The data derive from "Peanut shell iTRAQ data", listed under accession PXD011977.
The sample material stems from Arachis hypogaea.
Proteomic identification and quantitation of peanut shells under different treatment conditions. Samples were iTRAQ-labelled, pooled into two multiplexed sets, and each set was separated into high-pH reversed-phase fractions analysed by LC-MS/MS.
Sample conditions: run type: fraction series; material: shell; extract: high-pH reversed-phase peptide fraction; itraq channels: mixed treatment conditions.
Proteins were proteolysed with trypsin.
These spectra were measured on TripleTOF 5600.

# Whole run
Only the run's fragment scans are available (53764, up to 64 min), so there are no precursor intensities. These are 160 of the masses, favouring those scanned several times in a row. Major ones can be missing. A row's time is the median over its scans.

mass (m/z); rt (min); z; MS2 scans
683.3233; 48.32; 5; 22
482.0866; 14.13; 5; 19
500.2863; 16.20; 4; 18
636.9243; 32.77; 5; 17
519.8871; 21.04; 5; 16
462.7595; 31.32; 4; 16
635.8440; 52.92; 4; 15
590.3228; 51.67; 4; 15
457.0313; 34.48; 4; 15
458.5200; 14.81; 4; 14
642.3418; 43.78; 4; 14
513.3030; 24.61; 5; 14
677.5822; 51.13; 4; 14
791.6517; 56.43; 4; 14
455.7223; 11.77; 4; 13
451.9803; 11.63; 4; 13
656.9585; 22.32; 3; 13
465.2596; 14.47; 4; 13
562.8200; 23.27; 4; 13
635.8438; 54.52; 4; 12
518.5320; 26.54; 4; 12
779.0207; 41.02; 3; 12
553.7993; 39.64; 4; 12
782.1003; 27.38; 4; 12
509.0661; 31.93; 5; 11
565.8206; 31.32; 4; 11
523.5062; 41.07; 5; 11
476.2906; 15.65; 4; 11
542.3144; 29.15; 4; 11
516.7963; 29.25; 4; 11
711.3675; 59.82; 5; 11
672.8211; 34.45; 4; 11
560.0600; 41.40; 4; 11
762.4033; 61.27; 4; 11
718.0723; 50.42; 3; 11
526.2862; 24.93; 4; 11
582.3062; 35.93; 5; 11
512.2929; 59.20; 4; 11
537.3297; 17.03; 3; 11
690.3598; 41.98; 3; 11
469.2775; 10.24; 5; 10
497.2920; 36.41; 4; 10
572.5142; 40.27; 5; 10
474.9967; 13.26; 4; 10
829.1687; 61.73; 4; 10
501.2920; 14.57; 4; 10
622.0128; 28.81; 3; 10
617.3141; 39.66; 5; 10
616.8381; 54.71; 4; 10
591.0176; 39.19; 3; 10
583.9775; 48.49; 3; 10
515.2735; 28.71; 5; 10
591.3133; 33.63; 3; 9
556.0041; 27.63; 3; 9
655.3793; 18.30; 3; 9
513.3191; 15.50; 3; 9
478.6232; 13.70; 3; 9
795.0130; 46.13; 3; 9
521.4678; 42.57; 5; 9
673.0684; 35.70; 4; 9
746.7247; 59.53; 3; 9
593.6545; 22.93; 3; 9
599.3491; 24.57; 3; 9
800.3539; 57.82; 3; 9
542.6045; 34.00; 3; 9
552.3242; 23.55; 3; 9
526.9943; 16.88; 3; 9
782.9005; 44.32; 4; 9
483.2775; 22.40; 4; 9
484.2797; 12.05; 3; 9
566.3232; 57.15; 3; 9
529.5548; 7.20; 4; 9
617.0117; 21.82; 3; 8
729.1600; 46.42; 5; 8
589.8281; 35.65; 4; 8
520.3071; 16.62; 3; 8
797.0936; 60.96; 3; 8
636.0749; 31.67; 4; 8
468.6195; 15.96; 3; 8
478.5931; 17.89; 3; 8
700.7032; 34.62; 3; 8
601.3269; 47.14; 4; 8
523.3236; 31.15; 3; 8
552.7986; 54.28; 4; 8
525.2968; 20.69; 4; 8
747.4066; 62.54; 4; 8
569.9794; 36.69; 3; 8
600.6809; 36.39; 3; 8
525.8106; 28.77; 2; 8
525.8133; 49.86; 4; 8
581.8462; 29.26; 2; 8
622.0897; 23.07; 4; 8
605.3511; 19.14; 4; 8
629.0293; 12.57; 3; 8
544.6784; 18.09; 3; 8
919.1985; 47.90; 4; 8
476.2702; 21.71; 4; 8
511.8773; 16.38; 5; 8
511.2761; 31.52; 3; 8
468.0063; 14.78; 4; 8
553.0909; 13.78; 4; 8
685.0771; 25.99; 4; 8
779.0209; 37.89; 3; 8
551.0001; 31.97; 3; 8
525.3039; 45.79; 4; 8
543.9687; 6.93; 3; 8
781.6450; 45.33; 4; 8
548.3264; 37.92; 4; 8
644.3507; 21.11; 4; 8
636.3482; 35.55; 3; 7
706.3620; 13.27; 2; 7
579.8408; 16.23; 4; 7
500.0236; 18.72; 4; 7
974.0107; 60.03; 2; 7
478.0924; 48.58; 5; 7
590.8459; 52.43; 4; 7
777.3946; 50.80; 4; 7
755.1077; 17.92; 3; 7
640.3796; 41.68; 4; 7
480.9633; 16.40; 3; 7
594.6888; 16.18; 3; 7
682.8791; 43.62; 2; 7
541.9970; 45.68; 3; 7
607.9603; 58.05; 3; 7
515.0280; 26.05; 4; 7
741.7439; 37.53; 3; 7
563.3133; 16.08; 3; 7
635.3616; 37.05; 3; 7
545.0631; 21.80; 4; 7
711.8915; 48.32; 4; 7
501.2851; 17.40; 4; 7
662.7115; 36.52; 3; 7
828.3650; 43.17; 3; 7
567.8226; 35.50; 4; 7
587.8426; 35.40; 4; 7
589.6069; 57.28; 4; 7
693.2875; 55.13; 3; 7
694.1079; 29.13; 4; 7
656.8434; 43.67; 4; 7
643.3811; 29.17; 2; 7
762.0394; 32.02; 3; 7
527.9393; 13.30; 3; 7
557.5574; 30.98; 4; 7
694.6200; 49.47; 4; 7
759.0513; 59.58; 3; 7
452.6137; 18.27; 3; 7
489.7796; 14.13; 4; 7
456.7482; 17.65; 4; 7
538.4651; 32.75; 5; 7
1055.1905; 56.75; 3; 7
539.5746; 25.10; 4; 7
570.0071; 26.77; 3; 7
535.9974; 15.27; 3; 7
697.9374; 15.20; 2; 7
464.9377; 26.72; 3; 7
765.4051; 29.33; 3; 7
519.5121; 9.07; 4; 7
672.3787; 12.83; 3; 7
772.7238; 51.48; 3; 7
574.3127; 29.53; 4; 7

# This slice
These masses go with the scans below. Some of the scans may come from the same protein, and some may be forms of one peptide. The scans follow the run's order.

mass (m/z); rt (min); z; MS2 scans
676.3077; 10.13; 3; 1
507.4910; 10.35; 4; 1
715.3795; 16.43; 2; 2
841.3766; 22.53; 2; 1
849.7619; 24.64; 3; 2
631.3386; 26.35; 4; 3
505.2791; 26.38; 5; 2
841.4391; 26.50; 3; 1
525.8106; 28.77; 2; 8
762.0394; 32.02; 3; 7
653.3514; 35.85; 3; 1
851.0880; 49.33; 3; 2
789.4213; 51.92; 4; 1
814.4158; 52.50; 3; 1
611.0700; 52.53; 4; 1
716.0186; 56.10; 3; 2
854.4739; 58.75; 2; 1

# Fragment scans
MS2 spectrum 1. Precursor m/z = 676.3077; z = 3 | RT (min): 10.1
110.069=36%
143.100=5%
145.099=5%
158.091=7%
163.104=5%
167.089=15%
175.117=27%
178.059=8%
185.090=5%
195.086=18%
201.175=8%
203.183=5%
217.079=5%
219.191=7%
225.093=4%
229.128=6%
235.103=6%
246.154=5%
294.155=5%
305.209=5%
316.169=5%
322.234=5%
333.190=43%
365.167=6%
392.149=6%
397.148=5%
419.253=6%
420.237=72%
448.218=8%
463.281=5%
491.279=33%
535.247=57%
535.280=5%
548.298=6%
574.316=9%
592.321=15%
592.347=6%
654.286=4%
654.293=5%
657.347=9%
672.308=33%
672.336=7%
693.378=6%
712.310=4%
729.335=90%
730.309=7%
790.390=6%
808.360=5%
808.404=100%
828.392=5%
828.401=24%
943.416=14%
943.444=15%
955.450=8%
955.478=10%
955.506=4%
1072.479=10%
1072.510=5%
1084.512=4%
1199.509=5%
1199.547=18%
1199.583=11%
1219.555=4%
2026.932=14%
Ions assigned: [(175.12, "y1"), (246.15, "y2"), (333.19, "y3"), (448.22, "y4"), (535.25, "y5"), (672.31, "y6"), (729.34, "y7"), (365.17, "y7^2"), (828.39, "y8"), (943.42, "y9"), (1072.48, "y10"), (1219.56, "y11"), (420.24, "b1"), (491.28, "b2"), (592.32, "b3"), (693.38, "b4"), (808.40, "b5"), (955.48, "b6"), (1084.51, "b7"), (1199.55, "b8"), (158.09, "y1-17"), (229.13, "y2-17"), (654.29, "y6-18"), (712.31, "y7-17"), (574.32, "b3-18"), (790.39, "b5-18"), (463.28, "a2"), (2026.93, "parent"), (195.09, "GH internal"), (294.16, "VGH internal"), (392.15, "DFE internal"), (397.15, "GHSD internal"), (110.07, "Imm-H")]
Interpretation: (itraq8)-DATTDFEDVGHSDSAR (prob. 99%)
Source protein: Cytochrome b5 heme-binding domain-containing protein (Ahy_A08g037941, A0A445BS87)

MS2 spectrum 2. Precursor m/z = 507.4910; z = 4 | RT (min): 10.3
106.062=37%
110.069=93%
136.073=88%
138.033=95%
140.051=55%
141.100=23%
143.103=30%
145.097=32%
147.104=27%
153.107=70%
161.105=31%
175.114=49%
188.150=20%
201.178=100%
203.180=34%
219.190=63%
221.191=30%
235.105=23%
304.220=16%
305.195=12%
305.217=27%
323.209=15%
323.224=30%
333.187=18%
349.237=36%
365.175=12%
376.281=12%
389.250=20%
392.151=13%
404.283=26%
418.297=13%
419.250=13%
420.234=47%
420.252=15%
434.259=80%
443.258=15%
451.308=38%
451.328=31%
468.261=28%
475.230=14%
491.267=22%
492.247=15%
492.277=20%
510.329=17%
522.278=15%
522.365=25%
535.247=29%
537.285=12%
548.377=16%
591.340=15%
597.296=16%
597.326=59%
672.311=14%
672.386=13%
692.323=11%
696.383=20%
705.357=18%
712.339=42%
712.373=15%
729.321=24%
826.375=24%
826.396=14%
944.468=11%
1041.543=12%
Same neutral mass as scan 1, in a different charge state and at about the same time. Recurring here: that scan's b1, b2, y3, y5, y6 and y7.
Ions assigned: [(333.19, "y3"), (535.25, "y5"), (672.31, "y6"), (729.32, "y7"), (420.23, "b1"), (491.27, "b2"), (110.07, "Imm-H")]
Interpretation: (itraq8)-DATTDFEDVGHSDSAR (prob. 90%)
Source protein: Cytochrome b5 heme-binding domain-containing protein (Ahy_A08g037941, A0A445BS87)

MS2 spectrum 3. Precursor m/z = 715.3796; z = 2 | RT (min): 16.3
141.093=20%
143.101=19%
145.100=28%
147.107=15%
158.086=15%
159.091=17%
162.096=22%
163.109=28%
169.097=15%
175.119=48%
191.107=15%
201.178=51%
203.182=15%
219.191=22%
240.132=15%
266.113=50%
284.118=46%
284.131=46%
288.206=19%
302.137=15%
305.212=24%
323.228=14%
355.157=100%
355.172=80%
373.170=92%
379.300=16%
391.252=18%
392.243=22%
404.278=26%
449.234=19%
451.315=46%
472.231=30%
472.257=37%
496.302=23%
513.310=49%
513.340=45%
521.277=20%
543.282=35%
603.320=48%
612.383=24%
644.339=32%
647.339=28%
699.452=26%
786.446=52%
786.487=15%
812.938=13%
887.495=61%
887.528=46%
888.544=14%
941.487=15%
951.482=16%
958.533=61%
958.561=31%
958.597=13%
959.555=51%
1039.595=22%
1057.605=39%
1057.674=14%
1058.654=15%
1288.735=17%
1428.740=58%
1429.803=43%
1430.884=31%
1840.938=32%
Ions assigned: [(175.12, "y1"), (513.31, "y5"), (612.38, "y6"), (786.45, "y8"), (887.50, "y9"), (958.53, "y10"), (1057.61, "y11"), (302.14, "b3"), (373.17, "b4"), (472.23, "b5"), (543.28, "b6"), (941.49, "y10-17"), (1039.60, "y11-18"), (355.16, "b4-18")]
Interpretation: (ac)-ASTAVATSSVPAAVR (prob. 99%)
Source protein: VASt domain-containing protein (Ahy_A09g045961, A0A445BNL2)

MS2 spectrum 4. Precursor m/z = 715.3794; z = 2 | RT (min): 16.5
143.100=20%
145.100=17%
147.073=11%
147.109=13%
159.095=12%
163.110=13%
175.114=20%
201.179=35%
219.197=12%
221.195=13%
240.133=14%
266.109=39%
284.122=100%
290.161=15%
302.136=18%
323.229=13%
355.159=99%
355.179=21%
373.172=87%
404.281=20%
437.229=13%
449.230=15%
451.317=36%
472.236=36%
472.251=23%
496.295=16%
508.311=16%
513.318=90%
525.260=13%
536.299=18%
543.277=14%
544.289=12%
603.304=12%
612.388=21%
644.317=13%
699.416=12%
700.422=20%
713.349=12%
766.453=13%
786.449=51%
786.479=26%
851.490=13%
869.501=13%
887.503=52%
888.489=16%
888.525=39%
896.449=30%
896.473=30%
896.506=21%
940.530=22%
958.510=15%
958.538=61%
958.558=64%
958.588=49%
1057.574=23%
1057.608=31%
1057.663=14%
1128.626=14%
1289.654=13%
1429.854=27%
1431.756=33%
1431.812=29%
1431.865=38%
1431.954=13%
Same precursor as scan 3 and at about the same time. Recurring here: that scan's b5, b6, y5, y6, y8, y9, y10 and y11.
Ions assigned: [(513.32, "y5"), (612.39, "y6"), (699.42, "y7"), (786.45, "y8"), (887.50, "y9"), (958.54, "y10"), (1057.61, "y11"), (1128.63, "y12"), (302.14, "b3"), (373.17, "b4"), (472.24, "b5"), (543.28, "b6"), (644.32, "b7"), (496.30, "y5-17"), (869.50, "y9-18"), (940.53, "y10-18"), (284.12, "b3-18"), (355.16, "b4-18"), (525.26, "b6-18"), (713.35, "b8-18"), (240.13, "PAA internal")]
Interpretation: (ac)-ASTAVATSSVPAAVR (prob. 99%)
Source protein: VASt domain-containing protein (Ahy_A09g045961, A0A445BNL2)

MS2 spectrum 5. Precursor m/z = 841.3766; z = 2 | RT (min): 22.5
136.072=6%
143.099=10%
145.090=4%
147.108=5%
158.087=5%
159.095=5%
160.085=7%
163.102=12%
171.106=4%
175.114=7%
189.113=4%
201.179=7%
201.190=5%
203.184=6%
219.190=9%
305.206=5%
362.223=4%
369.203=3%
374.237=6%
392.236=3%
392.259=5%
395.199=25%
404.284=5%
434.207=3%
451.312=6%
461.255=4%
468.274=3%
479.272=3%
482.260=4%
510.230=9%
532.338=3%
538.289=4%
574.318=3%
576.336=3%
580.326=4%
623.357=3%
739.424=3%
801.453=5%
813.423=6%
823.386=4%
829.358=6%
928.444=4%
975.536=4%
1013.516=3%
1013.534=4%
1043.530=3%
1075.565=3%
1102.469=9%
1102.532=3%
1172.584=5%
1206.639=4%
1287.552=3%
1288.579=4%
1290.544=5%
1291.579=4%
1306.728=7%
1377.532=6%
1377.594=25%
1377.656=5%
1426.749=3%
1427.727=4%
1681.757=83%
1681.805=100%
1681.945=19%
Ions assigned: [(395.20, "y3"), (510.23, "y4"), (829.36, "y7"), (1102.47, "y9"), (1290.54, "y11"), (479.27, "b2"), (580.33, "b3"), (159.10, "Imm-W")]
Interpretation: (itraq8)-SSTWSGFDDYGR (prob. 90%)
Source protein: FYVE-type domain-containing protein (Ahy_A06g026209, A0A445CJR8)

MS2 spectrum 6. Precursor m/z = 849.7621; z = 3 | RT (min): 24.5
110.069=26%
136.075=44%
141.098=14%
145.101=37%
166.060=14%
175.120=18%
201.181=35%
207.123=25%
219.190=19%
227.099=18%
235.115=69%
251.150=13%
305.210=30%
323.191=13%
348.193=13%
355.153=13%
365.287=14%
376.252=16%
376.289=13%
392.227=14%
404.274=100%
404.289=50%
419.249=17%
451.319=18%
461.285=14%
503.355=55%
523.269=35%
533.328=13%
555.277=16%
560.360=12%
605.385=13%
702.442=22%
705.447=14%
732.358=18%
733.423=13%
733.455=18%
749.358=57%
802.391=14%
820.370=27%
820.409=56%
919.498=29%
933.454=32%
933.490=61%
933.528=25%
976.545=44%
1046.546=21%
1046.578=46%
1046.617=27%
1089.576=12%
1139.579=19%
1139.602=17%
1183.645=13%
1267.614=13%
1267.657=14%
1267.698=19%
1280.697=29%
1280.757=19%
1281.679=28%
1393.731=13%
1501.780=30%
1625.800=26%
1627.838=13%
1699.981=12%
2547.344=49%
Ions assigned: [(175.12, "y1"), (523.27, "y4"), (749.36, "y6"), (820.41, "y7"), (933.49, "y8"), (1046.58, "y9"), (1183.65, "y10"), (1280.70, "y11"), (404.27, "b1"), (503.36, "b2"), (733.46, "b4"), (919.50, "b6"), (976.55, "b7"), (1139.58, "b8"), (1267.66, "b9"), (1501.78, "b11"), (802.39, "y7-18"), (376.29, "a1"), (2547.34, "parent"), (110.07, "Imm-H"), (136.08, "Imm-Y")]
Interpretation: (itraq8)-VVTEADGYQPHLIAPEQGYR (prob. 98%)
Source protein: Dynamin-related protein 1C (Ahy_B03g062456, A0A444ZU90)

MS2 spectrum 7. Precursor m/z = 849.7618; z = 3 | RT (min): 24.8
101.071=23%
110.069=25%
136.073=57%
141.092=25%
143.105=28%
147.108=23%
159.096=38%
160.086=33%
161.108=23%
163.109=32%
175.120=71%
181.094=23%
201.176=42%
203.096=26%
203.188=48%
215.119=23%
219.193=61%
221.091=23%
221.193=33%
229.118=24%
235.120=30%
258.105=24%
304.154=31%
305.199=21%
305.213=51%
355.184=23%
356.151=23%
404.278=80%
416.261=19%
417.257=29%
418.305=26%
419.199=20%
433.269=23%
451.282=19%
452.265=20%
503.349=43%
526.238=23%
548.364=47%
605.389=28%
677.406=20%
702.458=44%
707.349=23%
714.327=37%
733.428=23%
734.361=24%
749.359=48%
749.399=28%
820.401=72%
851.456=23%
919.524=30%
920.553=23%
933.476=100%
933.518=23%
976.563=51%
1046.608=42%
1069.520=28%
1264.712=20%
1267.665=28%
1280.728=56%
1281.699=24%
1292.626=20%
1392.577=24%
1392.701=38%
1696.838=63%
The same precursor as scan 6 and at about the same time. The peaks in common include scan 6's b1, b2, b9, y1, y6, y7 and y8.
Ions assigned: [(175.12, "y1"), (749.36, "y6"), (820.40, "y7"), (933.48, "y8"), (404.28, "b1"), (503.35, "b2"), (733.43, "b4"), (1267.67, "b9"), (526.24, "YQPH internal"), (101.07, "Imm-Q"), (110.07, "Imm-H"), (136.07, "Imm-Y"), (305.21, "whole tag")]
Interpretation: (itraq8)-VVTEADGYQPHLIAPEQGYR (prob. 85%)
Source protein: Dynamin-related protein 1C (Ahy_B03g062456, A0A444ZU90)

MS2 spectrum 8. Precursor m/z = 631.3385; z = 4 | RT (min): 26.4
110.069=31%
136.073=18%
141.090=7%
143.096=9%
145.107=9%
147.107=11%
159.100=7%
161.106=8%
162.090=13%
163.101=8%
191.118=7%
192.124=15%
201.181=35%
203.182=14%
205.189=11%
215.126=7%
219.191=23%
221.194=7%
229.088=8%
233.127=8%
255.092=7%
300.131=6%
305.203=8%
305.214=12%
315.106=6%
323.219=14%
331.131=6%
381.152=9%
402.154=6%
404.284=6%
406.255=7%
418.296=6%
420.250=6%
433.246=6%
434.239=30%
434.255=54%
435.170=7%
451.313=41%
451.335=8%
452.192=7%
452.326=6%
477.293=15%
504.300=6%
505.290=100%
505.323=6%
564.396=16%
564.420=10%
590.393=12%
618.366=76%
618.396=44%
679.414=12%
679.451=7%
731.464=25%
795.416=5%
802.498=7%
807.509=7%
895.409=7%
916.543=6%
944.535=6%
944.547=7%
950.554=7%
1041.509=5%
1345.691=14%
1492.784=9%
Ions assigned: [(451.31, "y1"), (564.40, "y2"), (944.55, "y5"), (1345.69, "y9"), (1492.78, "y10"), (434.26, "b1"), (505.29, "b2"), (618.37, "b3"), (731.46, "b4"), (802.50, "b5"), (916.54, "b6"), (406.26, "a1"), (477.29, "a2"), (300.13, "ANN internal"), (381.15, "HQD internal"), (452.19, "QDAH internal"), (110.07, "Imm-H"), (305.21, "whole tag")]
Interpretation: (itraq8)-EALLANNFSQDAHQDIK(itraq8) (prob. 99%)
Source protein: 3-hydroxyisobutyryl-CoA hydrolase (Ahy_A03g014327, A0A445DXE5)

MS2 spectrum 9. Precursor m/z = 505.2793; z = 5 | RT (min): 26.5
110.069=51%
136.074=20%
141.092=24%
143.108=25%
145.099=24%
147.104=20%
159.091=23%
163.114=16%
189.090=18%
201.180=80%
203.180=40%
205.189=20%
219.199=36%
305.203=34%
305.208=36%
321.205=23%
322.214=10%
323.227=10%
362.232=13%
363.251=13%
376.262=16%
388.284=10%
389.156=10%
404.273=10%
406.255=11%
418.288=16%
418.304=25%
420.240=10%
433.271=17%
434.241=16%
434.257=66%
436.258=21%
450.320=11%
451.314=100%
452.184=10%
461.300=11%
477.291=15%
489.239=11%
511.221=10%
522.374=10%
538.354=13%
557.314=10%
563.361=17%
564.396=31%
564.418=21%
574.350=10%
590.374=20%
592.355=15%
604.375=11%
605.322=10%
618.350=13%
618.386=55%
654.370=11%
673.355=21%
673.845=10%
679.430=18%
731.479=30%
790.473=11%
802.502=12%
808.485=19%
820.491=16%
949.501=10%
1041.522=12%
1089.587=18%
Same neutral mass as scan 8, in a different charge state and at about the same time. Recurring here: scan 8's b1, b5, y1 and y2.
Ions assigned: [(451.31, "y1"), (564.40, "y2"), (679.43, "y3"), (673.36, "y9^2"), (434.26, "b1"), (618.39, "b3"), (802.50, "b5"), (790.47, "y4-17"), (406.26, "a1"), (477.29, "a2"), (590.37, "a3"), (110.07, "Imm-H")]
Interpretation: (itraq8)-EALLANNFSQDAHQDIK(itraq8) (prob. 90%)
Source protein: 3-hydroxyisobutyryl-CoA hydrolase (Ahy_A03g014327, A0A445DXE5)

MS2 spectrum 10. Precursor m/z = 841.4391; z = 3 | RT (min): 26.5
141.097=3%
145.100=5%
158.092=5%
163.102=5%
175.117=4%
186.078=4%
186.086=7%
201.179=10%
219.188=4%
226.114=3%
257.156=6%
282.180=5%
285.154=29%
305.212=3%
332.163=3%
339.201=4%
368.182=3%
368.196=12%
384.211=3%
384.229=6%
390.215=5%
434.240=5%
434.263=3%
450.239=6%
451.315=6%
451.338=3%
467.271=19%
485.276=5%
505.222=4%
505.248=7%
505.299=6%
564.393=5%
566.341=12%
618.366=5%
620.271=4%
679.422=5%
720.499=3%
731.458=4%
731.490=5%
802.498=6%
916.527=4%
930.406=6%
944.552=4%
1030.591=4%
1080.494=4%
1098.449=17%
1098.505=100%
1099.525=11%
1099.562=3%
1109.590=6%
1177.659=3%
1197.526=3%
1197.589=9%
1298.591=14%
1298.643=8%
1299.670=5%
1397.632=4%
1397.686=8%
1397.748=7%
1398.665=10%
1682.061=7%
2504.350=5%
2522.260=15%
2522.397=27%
Same neutral mass as scan 8, at another charge and at about the same time. The peaks in common include that scan's b2, b3, b4, b5, b6, y1, y2 and y5.
Ions assigned: [(451.32, "y1"), (564.39, "y2"), (679.42, "y3"), (944.55, "y5"), (434.26, "b1"), (505.30, "b2"), (618.37, "b3"), (731.46, "b4"), (802.50, "b5"), (916.53, "b6"), (1030.59, "b7"), (1177.66, "b8"), (305.21, "whole tag")]
Interpretation: (itraq8)-EALLANNFSQDAHQDIK(itraq8) (prob. 90%)
Source protein: 3-hydroxyisobutyryl-CoA hydrolase (Ahy_A03g014327, A0A445DXE5)

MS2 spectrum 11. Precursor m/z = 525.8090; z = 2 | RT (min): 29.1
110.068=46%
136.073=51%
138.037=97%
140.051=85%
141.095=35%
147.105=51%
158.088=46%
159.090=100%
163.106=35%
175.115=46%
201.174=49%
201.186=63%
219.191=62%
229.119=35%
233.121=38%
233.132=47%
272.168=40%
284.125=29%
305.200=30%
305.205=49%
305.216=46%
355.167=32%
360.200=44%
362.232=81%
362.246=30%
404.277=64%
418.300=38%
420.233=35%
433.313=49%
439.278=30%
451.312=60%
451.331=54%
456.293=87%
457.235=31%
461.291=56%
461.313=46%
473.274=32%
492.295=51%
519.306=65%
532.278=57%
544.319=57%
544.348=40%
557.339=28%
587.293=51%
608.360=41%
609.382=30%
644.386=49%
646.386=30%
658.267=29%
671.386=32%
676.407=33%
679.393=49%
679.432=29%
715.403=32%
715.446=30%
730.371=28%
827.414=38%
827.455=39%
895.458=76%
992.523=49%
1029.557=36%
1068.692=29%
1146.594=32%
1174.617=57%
Ions assigned: -
Interpretation: no peptide assigned

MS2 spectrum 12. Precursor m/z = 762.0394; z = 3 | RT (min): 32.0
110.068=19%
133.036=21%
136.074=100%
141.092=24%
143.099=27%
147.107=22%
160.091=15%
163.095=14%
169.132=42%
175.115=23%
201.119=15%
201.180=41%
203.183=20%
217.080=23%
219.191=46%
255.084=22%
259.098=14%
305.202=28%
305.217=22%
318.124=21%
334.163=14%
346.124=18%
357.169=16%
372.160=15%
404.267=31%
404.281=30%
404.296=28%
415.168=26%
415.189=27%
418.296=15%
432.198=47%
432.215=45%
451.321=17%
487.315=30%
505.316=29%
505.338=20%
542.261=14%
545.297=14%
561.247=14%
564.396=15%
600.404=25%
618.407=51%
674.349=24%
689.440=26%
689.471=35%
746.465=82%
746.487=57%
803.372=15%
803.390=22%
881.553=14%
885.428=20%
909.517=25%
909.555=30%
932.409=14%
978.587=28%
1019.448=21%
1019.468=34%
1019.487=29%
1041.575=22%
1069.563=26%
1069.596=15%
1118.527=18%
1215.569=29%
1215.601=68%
Ions assigned: -
Interpretation: unknown

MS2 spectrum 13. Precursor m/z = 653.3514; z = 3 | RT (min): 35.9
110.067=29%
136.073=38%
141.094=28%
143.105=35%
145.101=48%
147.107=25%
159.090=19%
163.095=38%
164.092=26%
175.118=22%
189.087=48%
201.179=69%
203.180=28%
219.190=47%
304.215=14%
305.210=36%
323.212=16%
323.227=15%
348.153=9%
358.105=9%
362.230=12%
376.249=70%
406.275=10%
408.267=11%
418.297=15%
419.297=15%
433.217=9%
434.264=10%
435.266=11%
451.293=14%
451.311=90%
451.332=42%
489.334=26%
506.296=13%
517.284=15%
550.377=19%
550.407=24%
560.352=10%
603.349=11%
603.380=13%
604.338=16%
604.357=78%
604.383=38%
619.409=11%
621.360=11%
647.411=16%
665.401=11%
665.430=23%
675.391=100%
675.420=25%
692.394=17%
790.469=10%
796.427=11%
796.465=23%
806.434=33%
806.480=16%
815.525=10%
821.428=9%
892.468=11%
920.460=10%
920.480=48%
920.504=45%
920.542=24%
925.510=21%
Ions assigned: [(451.31, "y1"), (550.38, "y2"), (665.40, "y3"), (796.47, "y4"), (925.51, "y5"), (376.25, "b1"), (489.33, "b2"), (604.36, "b3"), (675.39, "b4"), (806.43, "b5"), (920.48, "b6"), (647.41, "y3-18"), (305.21, "whole tag")]
Interpretation: (itraq8)-ALN(deam)AMNLEMDVK(itraq8) (prob. 99%)
Source protein: 3-hydroxyisobutyryl-CoA hydrolase (Ahy_A03g014327, A0A445DXE5)

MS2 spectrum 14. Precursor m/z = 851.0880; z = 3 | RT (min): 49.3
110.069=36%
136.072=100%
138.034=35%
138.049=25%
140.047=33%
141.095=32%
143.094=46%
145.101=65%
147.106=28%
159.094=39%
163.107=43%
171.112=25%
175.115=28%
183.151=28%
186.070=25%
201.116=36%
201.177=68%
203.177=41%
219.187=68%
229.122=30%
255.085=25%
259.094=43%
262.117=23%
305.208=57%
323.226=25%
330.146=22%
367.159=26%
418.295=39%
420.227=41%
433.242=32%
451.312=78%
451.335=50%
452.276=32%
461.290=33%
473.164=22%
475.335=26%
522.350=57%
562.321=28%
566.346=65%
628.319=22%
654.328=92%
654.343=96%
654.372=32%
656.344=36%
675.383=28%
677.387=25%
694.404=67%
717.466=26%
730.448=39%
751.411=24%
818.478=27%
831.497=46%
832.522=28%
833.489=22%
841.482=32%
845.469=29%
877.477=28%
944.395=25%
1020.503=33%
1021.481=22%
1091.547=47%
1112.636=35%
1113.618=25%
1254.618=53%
Ions assigned: [(451.31, "y1"), (566.35, "y2"), (694.40, "y3"), (841.48, "y4"), (452.28, "b1"), (654.34, "b3"), (1020.50, "b7"), (1091.55, "b8"), (1254.62, "b9"), (677.39, "y3-17")]
Interpretation: (itraq8)-FSDPPGDAYLDDLFQDK(itraq8) (prob. 99%)
Source protein: non-specific serine/threonine protein kinase (Ahy_B03g067841, A0A445A7V6)

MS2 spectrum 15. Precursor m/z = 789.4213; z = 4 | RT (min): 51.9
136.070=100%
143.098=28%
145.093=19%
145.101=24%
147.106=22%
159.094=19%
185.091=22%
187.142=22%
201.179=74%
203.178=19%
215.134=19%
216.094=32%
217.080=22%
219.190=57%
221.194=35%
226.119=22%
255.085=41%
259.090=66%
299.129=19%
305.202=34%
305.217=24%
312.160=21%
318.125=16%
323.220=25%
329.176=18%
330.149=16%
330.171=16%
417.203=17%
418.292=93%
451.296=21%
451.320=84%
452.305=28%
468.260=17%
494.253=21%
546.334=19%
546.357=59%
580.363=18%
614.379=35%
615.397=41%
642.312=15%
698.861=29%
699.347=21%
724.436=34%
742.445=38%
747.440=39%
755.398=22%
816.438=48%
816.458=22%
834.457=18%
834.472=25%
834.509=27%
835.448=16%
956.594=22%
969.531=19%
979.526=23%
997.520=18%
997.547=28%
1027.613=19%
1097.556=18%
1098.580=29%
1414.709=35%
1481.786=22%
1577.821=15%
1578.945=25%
Ions assigned: [(451.32, "y1"), (614.38, "y2"), (742.45, "y3"), (1027.61, "y6"), (418.29, "b1"), (546.36, "b2"), (747.44, "b4"), (834.46, "b5"), (997.52, "b6"), (1098.58, "b7"), (1414.71, "b10"), (724.44, "y3-18"), (969.53, "y15-18^2"), (816.46, "b5-18"), (979.53, "b6-18"), (417.20, "DTVT internal")]
Interpretation: (itraq8)-LQSNSYTTNTLLDTVTAATIQYK(itraq8) (prob. 99%)
Source protein: FYVE-type domain-containing protein (Ahy_A06g026209, A0A445CJR8)

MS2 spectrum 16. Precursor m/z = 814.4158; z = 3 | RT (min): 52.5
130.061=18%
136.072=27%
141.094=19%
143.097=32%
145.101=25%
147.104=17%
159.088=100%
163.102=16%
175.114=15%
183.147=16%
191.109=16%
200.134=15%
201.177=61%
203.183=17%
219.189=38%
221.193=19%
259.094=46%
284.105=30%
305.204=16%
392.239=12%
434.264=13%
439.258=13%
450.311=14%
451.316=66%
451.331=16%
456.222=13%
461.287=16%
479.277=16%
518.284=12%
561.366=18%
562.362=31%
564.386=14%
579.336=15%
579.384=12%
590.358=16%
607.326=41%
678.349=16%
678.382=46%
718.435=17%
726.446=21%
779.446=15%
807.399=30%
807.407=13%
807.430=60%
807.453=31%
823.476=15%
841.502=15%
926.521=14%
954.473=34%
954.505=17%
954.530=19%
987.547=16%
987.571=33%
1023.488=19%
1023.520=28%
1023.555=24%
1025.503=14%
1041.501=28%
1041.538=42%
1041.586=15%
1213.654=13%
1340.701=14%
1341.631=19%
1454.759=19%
Ions assigned: [(451.32, "y1"), (579.38, "y2"), (726.45, "y3"), (987.55, "y5"), (1025.50, "y15^2"), (392.24, "b1"), (479.28, "b2"), (607.33, "b4"), (678.38, "b5"), (807.41, "b6"), (954.47, "b7"), (1041.50, "b8"), (1341.63, "b10"), (823.48, "y4-17"), (518.28, "b3-18"), (1023.52, "b8-18"), (579.34, "a4"), (159.09, "Imm-W")]
Interpretation: (itraq8)-SSGAAEFSWNIFNFQK(itraq8) (prob. 99%)
Source protein: Outer envelope pore protein (Ahy_A08g037776, A0A445BRU6)

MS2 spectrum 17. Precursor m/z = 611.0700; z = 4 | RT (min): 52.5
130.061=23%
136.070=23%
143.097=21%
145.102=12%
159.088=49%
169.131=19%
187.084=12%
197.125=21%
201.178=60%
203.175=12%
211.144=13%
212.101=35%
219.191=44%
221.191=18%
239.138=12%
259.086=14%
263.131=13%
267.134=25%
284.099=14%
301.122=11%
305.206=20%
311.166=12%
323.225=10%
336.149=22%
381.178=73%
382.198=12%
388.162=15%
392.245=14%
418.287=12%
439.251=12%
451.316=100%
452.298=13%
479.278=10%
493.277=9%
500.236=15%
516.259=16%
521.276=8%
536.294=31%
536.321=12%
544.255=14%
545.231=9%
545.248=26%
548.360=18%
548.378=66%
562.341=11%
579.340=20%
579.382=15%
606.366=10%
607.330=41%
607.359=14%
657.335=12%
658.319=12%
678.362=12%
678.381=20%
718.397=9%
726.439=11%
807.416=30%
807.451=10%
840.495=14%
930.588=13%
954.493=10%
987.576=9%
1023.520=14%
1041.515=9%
The same neutral mass as scan 16, at another charge and at about the same time. Shared peaks include that scan's b4, b5, b6, b7, b8, y1, y2 and y3.
Ions assigned: [(451.32, "y1"), (579.38, "y2"), (726.44, "y3"), (840.50, "y4"), (392.25, "b1"), (479.28, "b2"), (536.29, "b3"), (607.33, "b4"), (678.38, "b5"), (807.42, "b6"), (954.49, "b7"), (1041.52, "b8"), (562.34, "y2-17"), (1023.52, "b8-18"), (579.34, "a4"), (388.16, "SWN internal")]
Interpretation: (itraq8)-SSGAAEFSWNIFNFQK(itraq8) (prob. 99%)
Source protein: Outer envelope pore protein (Ahy_A08g037776, A0A445BRU6)

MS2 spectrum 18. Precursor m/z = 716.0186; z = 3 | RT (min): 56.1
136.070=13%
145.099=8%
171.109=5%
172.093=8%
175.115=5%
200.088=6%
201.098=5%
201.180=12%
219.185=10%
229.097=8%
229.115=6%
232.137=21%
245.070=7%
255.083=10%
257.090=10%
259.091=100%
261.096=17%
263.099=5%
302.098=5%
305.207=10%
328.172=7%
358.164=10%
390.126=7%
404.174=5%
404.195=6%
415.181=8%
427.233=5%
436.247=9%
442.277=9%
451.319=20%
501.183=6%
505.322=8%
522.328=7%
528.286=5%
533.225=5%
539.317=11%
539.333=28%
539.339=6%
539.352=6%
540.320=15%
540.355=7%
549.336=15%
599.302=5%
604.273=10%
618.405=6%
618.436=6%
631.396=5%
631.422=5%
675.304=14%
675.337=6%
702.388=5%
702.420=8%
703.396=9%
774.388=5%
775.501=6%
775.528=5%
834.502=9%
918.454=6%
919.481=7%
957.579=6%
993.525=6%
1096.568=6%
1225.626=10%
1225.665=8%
Ions assigned: [(232.14, "y2"), (404.20, "y4"), (533.23, "y5"), (604.27, "y6"), (675.30, "y7"), (774.39, "y8"), (505.32, "b2"), (618.41, "b3"), (834.50, "b5"), (1096.57, "b7"), (1225.63, "b8")]
Interpretation: (itraq8)-SLLSEFDEFVAAEGN(deam)GR (prob. 95%)
Source protein: PWWP domain-containing protein (Ahy_B06g081027, A0A444YJW2)

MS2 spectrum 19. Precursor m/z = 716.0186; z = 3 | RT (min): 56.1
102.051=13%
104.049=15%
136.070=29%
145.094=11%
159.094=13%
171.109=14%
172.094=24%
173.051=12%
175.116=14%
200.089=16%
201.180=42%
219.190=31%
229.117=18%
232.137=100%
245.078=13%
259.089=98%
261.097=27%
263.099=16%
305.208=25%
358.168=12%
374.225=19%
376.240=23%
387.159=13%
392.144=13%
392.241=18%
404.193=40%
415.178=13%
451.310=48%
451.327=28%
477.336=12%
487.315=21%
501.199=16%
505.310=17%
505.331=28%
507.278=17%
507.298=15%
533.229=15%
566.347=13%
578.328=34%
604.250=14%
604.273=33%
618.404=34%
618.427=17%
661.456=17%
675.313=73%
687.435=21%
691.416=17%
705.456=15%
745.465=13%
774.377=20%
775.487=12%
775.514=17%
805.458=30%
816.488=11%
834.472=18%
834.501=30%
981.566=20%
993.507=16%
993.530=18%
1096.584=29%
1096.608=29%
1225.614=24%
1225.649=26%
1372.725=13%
The same precursor as scan 18 and at about the same time. Shared peaks include that scan's b7, b8, y2, y4, y5, y6, y7 and y8.
Ions assigned: [(175.12, "y1"), (232.14, "y2"), (404.19, "y4"), (533.23, "y5"), (604.27, "y6"), (675.31, "y7"), (774.38, "y8"), (392.24, "b1"), (505.33, "b2"), (618.40, "b3"), (705.46, "b4"), (834.50, "b5"), (981.57, "b6"), (1096.58, "b7"), (1225.61, "b8"), (387.16, "y4-17"), (487.32, "b2-18"), (687.44, "b4-18"), (816.49, "b5-18"), (477.34, "a2"), (392.14, "EFD internal")]
Interpretation: (itraq8)-SLLSEFDEFVAAEGN(deam)GR (prob. 98%)
Source protein: PWWP domain-containing protein (Ahy_B06g081027, A0A444YJW2)

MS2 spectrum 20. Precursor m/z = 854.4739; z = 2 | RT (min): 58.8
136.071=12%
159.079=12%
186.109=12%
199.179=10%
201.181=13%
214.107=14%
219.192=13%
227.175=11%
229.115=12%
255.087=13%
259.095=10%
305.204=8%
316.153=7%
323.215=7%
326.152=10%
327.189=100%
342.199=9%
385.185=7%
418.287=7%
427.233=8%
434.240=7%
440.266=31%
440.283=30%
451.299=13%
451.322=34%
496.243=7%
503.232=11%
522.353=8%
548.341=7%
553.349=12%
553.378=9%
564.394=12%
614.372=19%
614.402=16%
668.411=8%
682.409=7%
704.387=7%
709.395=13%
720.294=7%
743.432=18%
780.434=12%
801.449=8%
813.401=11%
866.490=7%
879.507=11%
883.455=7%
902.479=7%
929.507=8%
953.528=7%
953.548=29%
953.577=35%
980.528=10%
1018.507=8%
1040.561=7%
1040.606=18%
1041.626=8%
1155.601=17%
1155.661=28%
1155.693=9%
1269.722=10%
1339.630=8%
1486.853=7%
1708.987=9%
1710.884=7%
Ions assigned: -
Interpretation: unidentified

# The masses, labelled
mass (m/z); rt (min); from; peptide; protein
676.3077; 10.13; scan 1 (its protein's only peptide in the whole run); (itraq8)-DATTDFEDVGHSDSAR; Cytochrome b5 heme-binding domain-containing protein (A0A445BS87) (rests on one peptide)
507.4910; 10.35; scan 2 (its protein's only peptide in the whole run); (itraq8)-DATTDFEDVGHSDSAR; Cytochrome b5 heme-binding domain-containing protein (A0A445BS87) (rests on one peptide)
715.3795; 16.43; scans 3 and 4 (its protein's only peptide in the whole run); (ac)-ASTAVATSSVPAAVR; VASt domain-containing protein (A0A445BNL2) (rests on one peptide)
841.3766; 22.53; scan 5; (itraq8)-SSTWSGFDDYGR; FYVE-type domain-containing protein (A0A445CJR8)
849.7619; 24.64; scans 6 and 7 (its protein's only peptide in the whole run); (itraq8)-VVTEADGYQPHLIAPEQGYR; Dynamin-related protein 1C (A0A444ZU90) (rests on one peptide)
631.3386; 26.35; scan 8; (itraq8)-EALLANNFSQDAHQDIK(itraq8); 3-hydroxyisobutyryl-CoA hydrolase (A0A445DXE5)
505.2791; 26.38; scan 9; (itraq8)-EALLANNFSQDAHQDIK(itraq8); 3-hydroxyisobutyryl-CoA hydrolase (A0A445DXE5)
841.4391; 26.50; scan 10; (itraq8)-EALLANNFSQDAHQDIK(itraq8); 3-hydroxyisobutyryl-CoA hydrolase (A0A445DXE5)
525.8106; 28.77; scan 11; unassigned; -
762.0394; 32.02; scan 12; unassigned; -
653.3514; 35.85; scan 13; (itraq8)-ALN(deam)AMNLEMDVK(itraq8); 3-hydroxyisobutyryl-CoA hydrolase (A0A445DXE5)
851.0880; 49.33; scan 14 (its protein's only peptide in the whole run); (itraq8)-FSDPPGDAYLDDLFQDK(itraq8); non-specific serine/threonine protein kinase (A0A445A7V6) (rests on one peptide)
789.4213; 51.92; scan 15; (itraq8)-LQSNSYTTNTLLDTVTAATIQYK(itraq8); FYVE-type domain-containing protein (A0A445CJR8)
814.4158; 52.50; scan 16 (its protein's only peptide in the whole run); (itraq8)-SSGAAEFSWNIFNFQK(itraq8); Outer envelope pore protein (A0A445BRU6) (rests on one peptide)
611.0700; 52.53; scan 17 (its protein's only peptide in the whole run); (itraq8)-SSGAAEFSWNIFNFQK(itraq8); Outer envelope pore protein (A0A445BRU6) (rests on one peptide)
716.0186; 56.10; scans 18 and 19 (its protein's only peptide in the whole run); (itraq8)-SLLSEFDEFVAAEGN(deam)GR; PWWP domain-containing protein (A0A444YJW2) (rests on one peptide)
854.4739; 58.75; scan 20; unassigned; -

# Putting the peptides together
- Scans 5 and 15: 2 peptides of FYVE-type domain-containing protein (Ahy_A06g026209, A0A445CJR8). These scans cover residues 251-262 and 371-393 of its 583 residues.
- Scans 8, 9, 10 and 13: 2 peptides of 3-hydroxyisobutyryl-CoA hydrolase (Ahy_A03g014327, A0A445DXE5). These scans cover residues 73-84 and 278-294 of its 454 residues.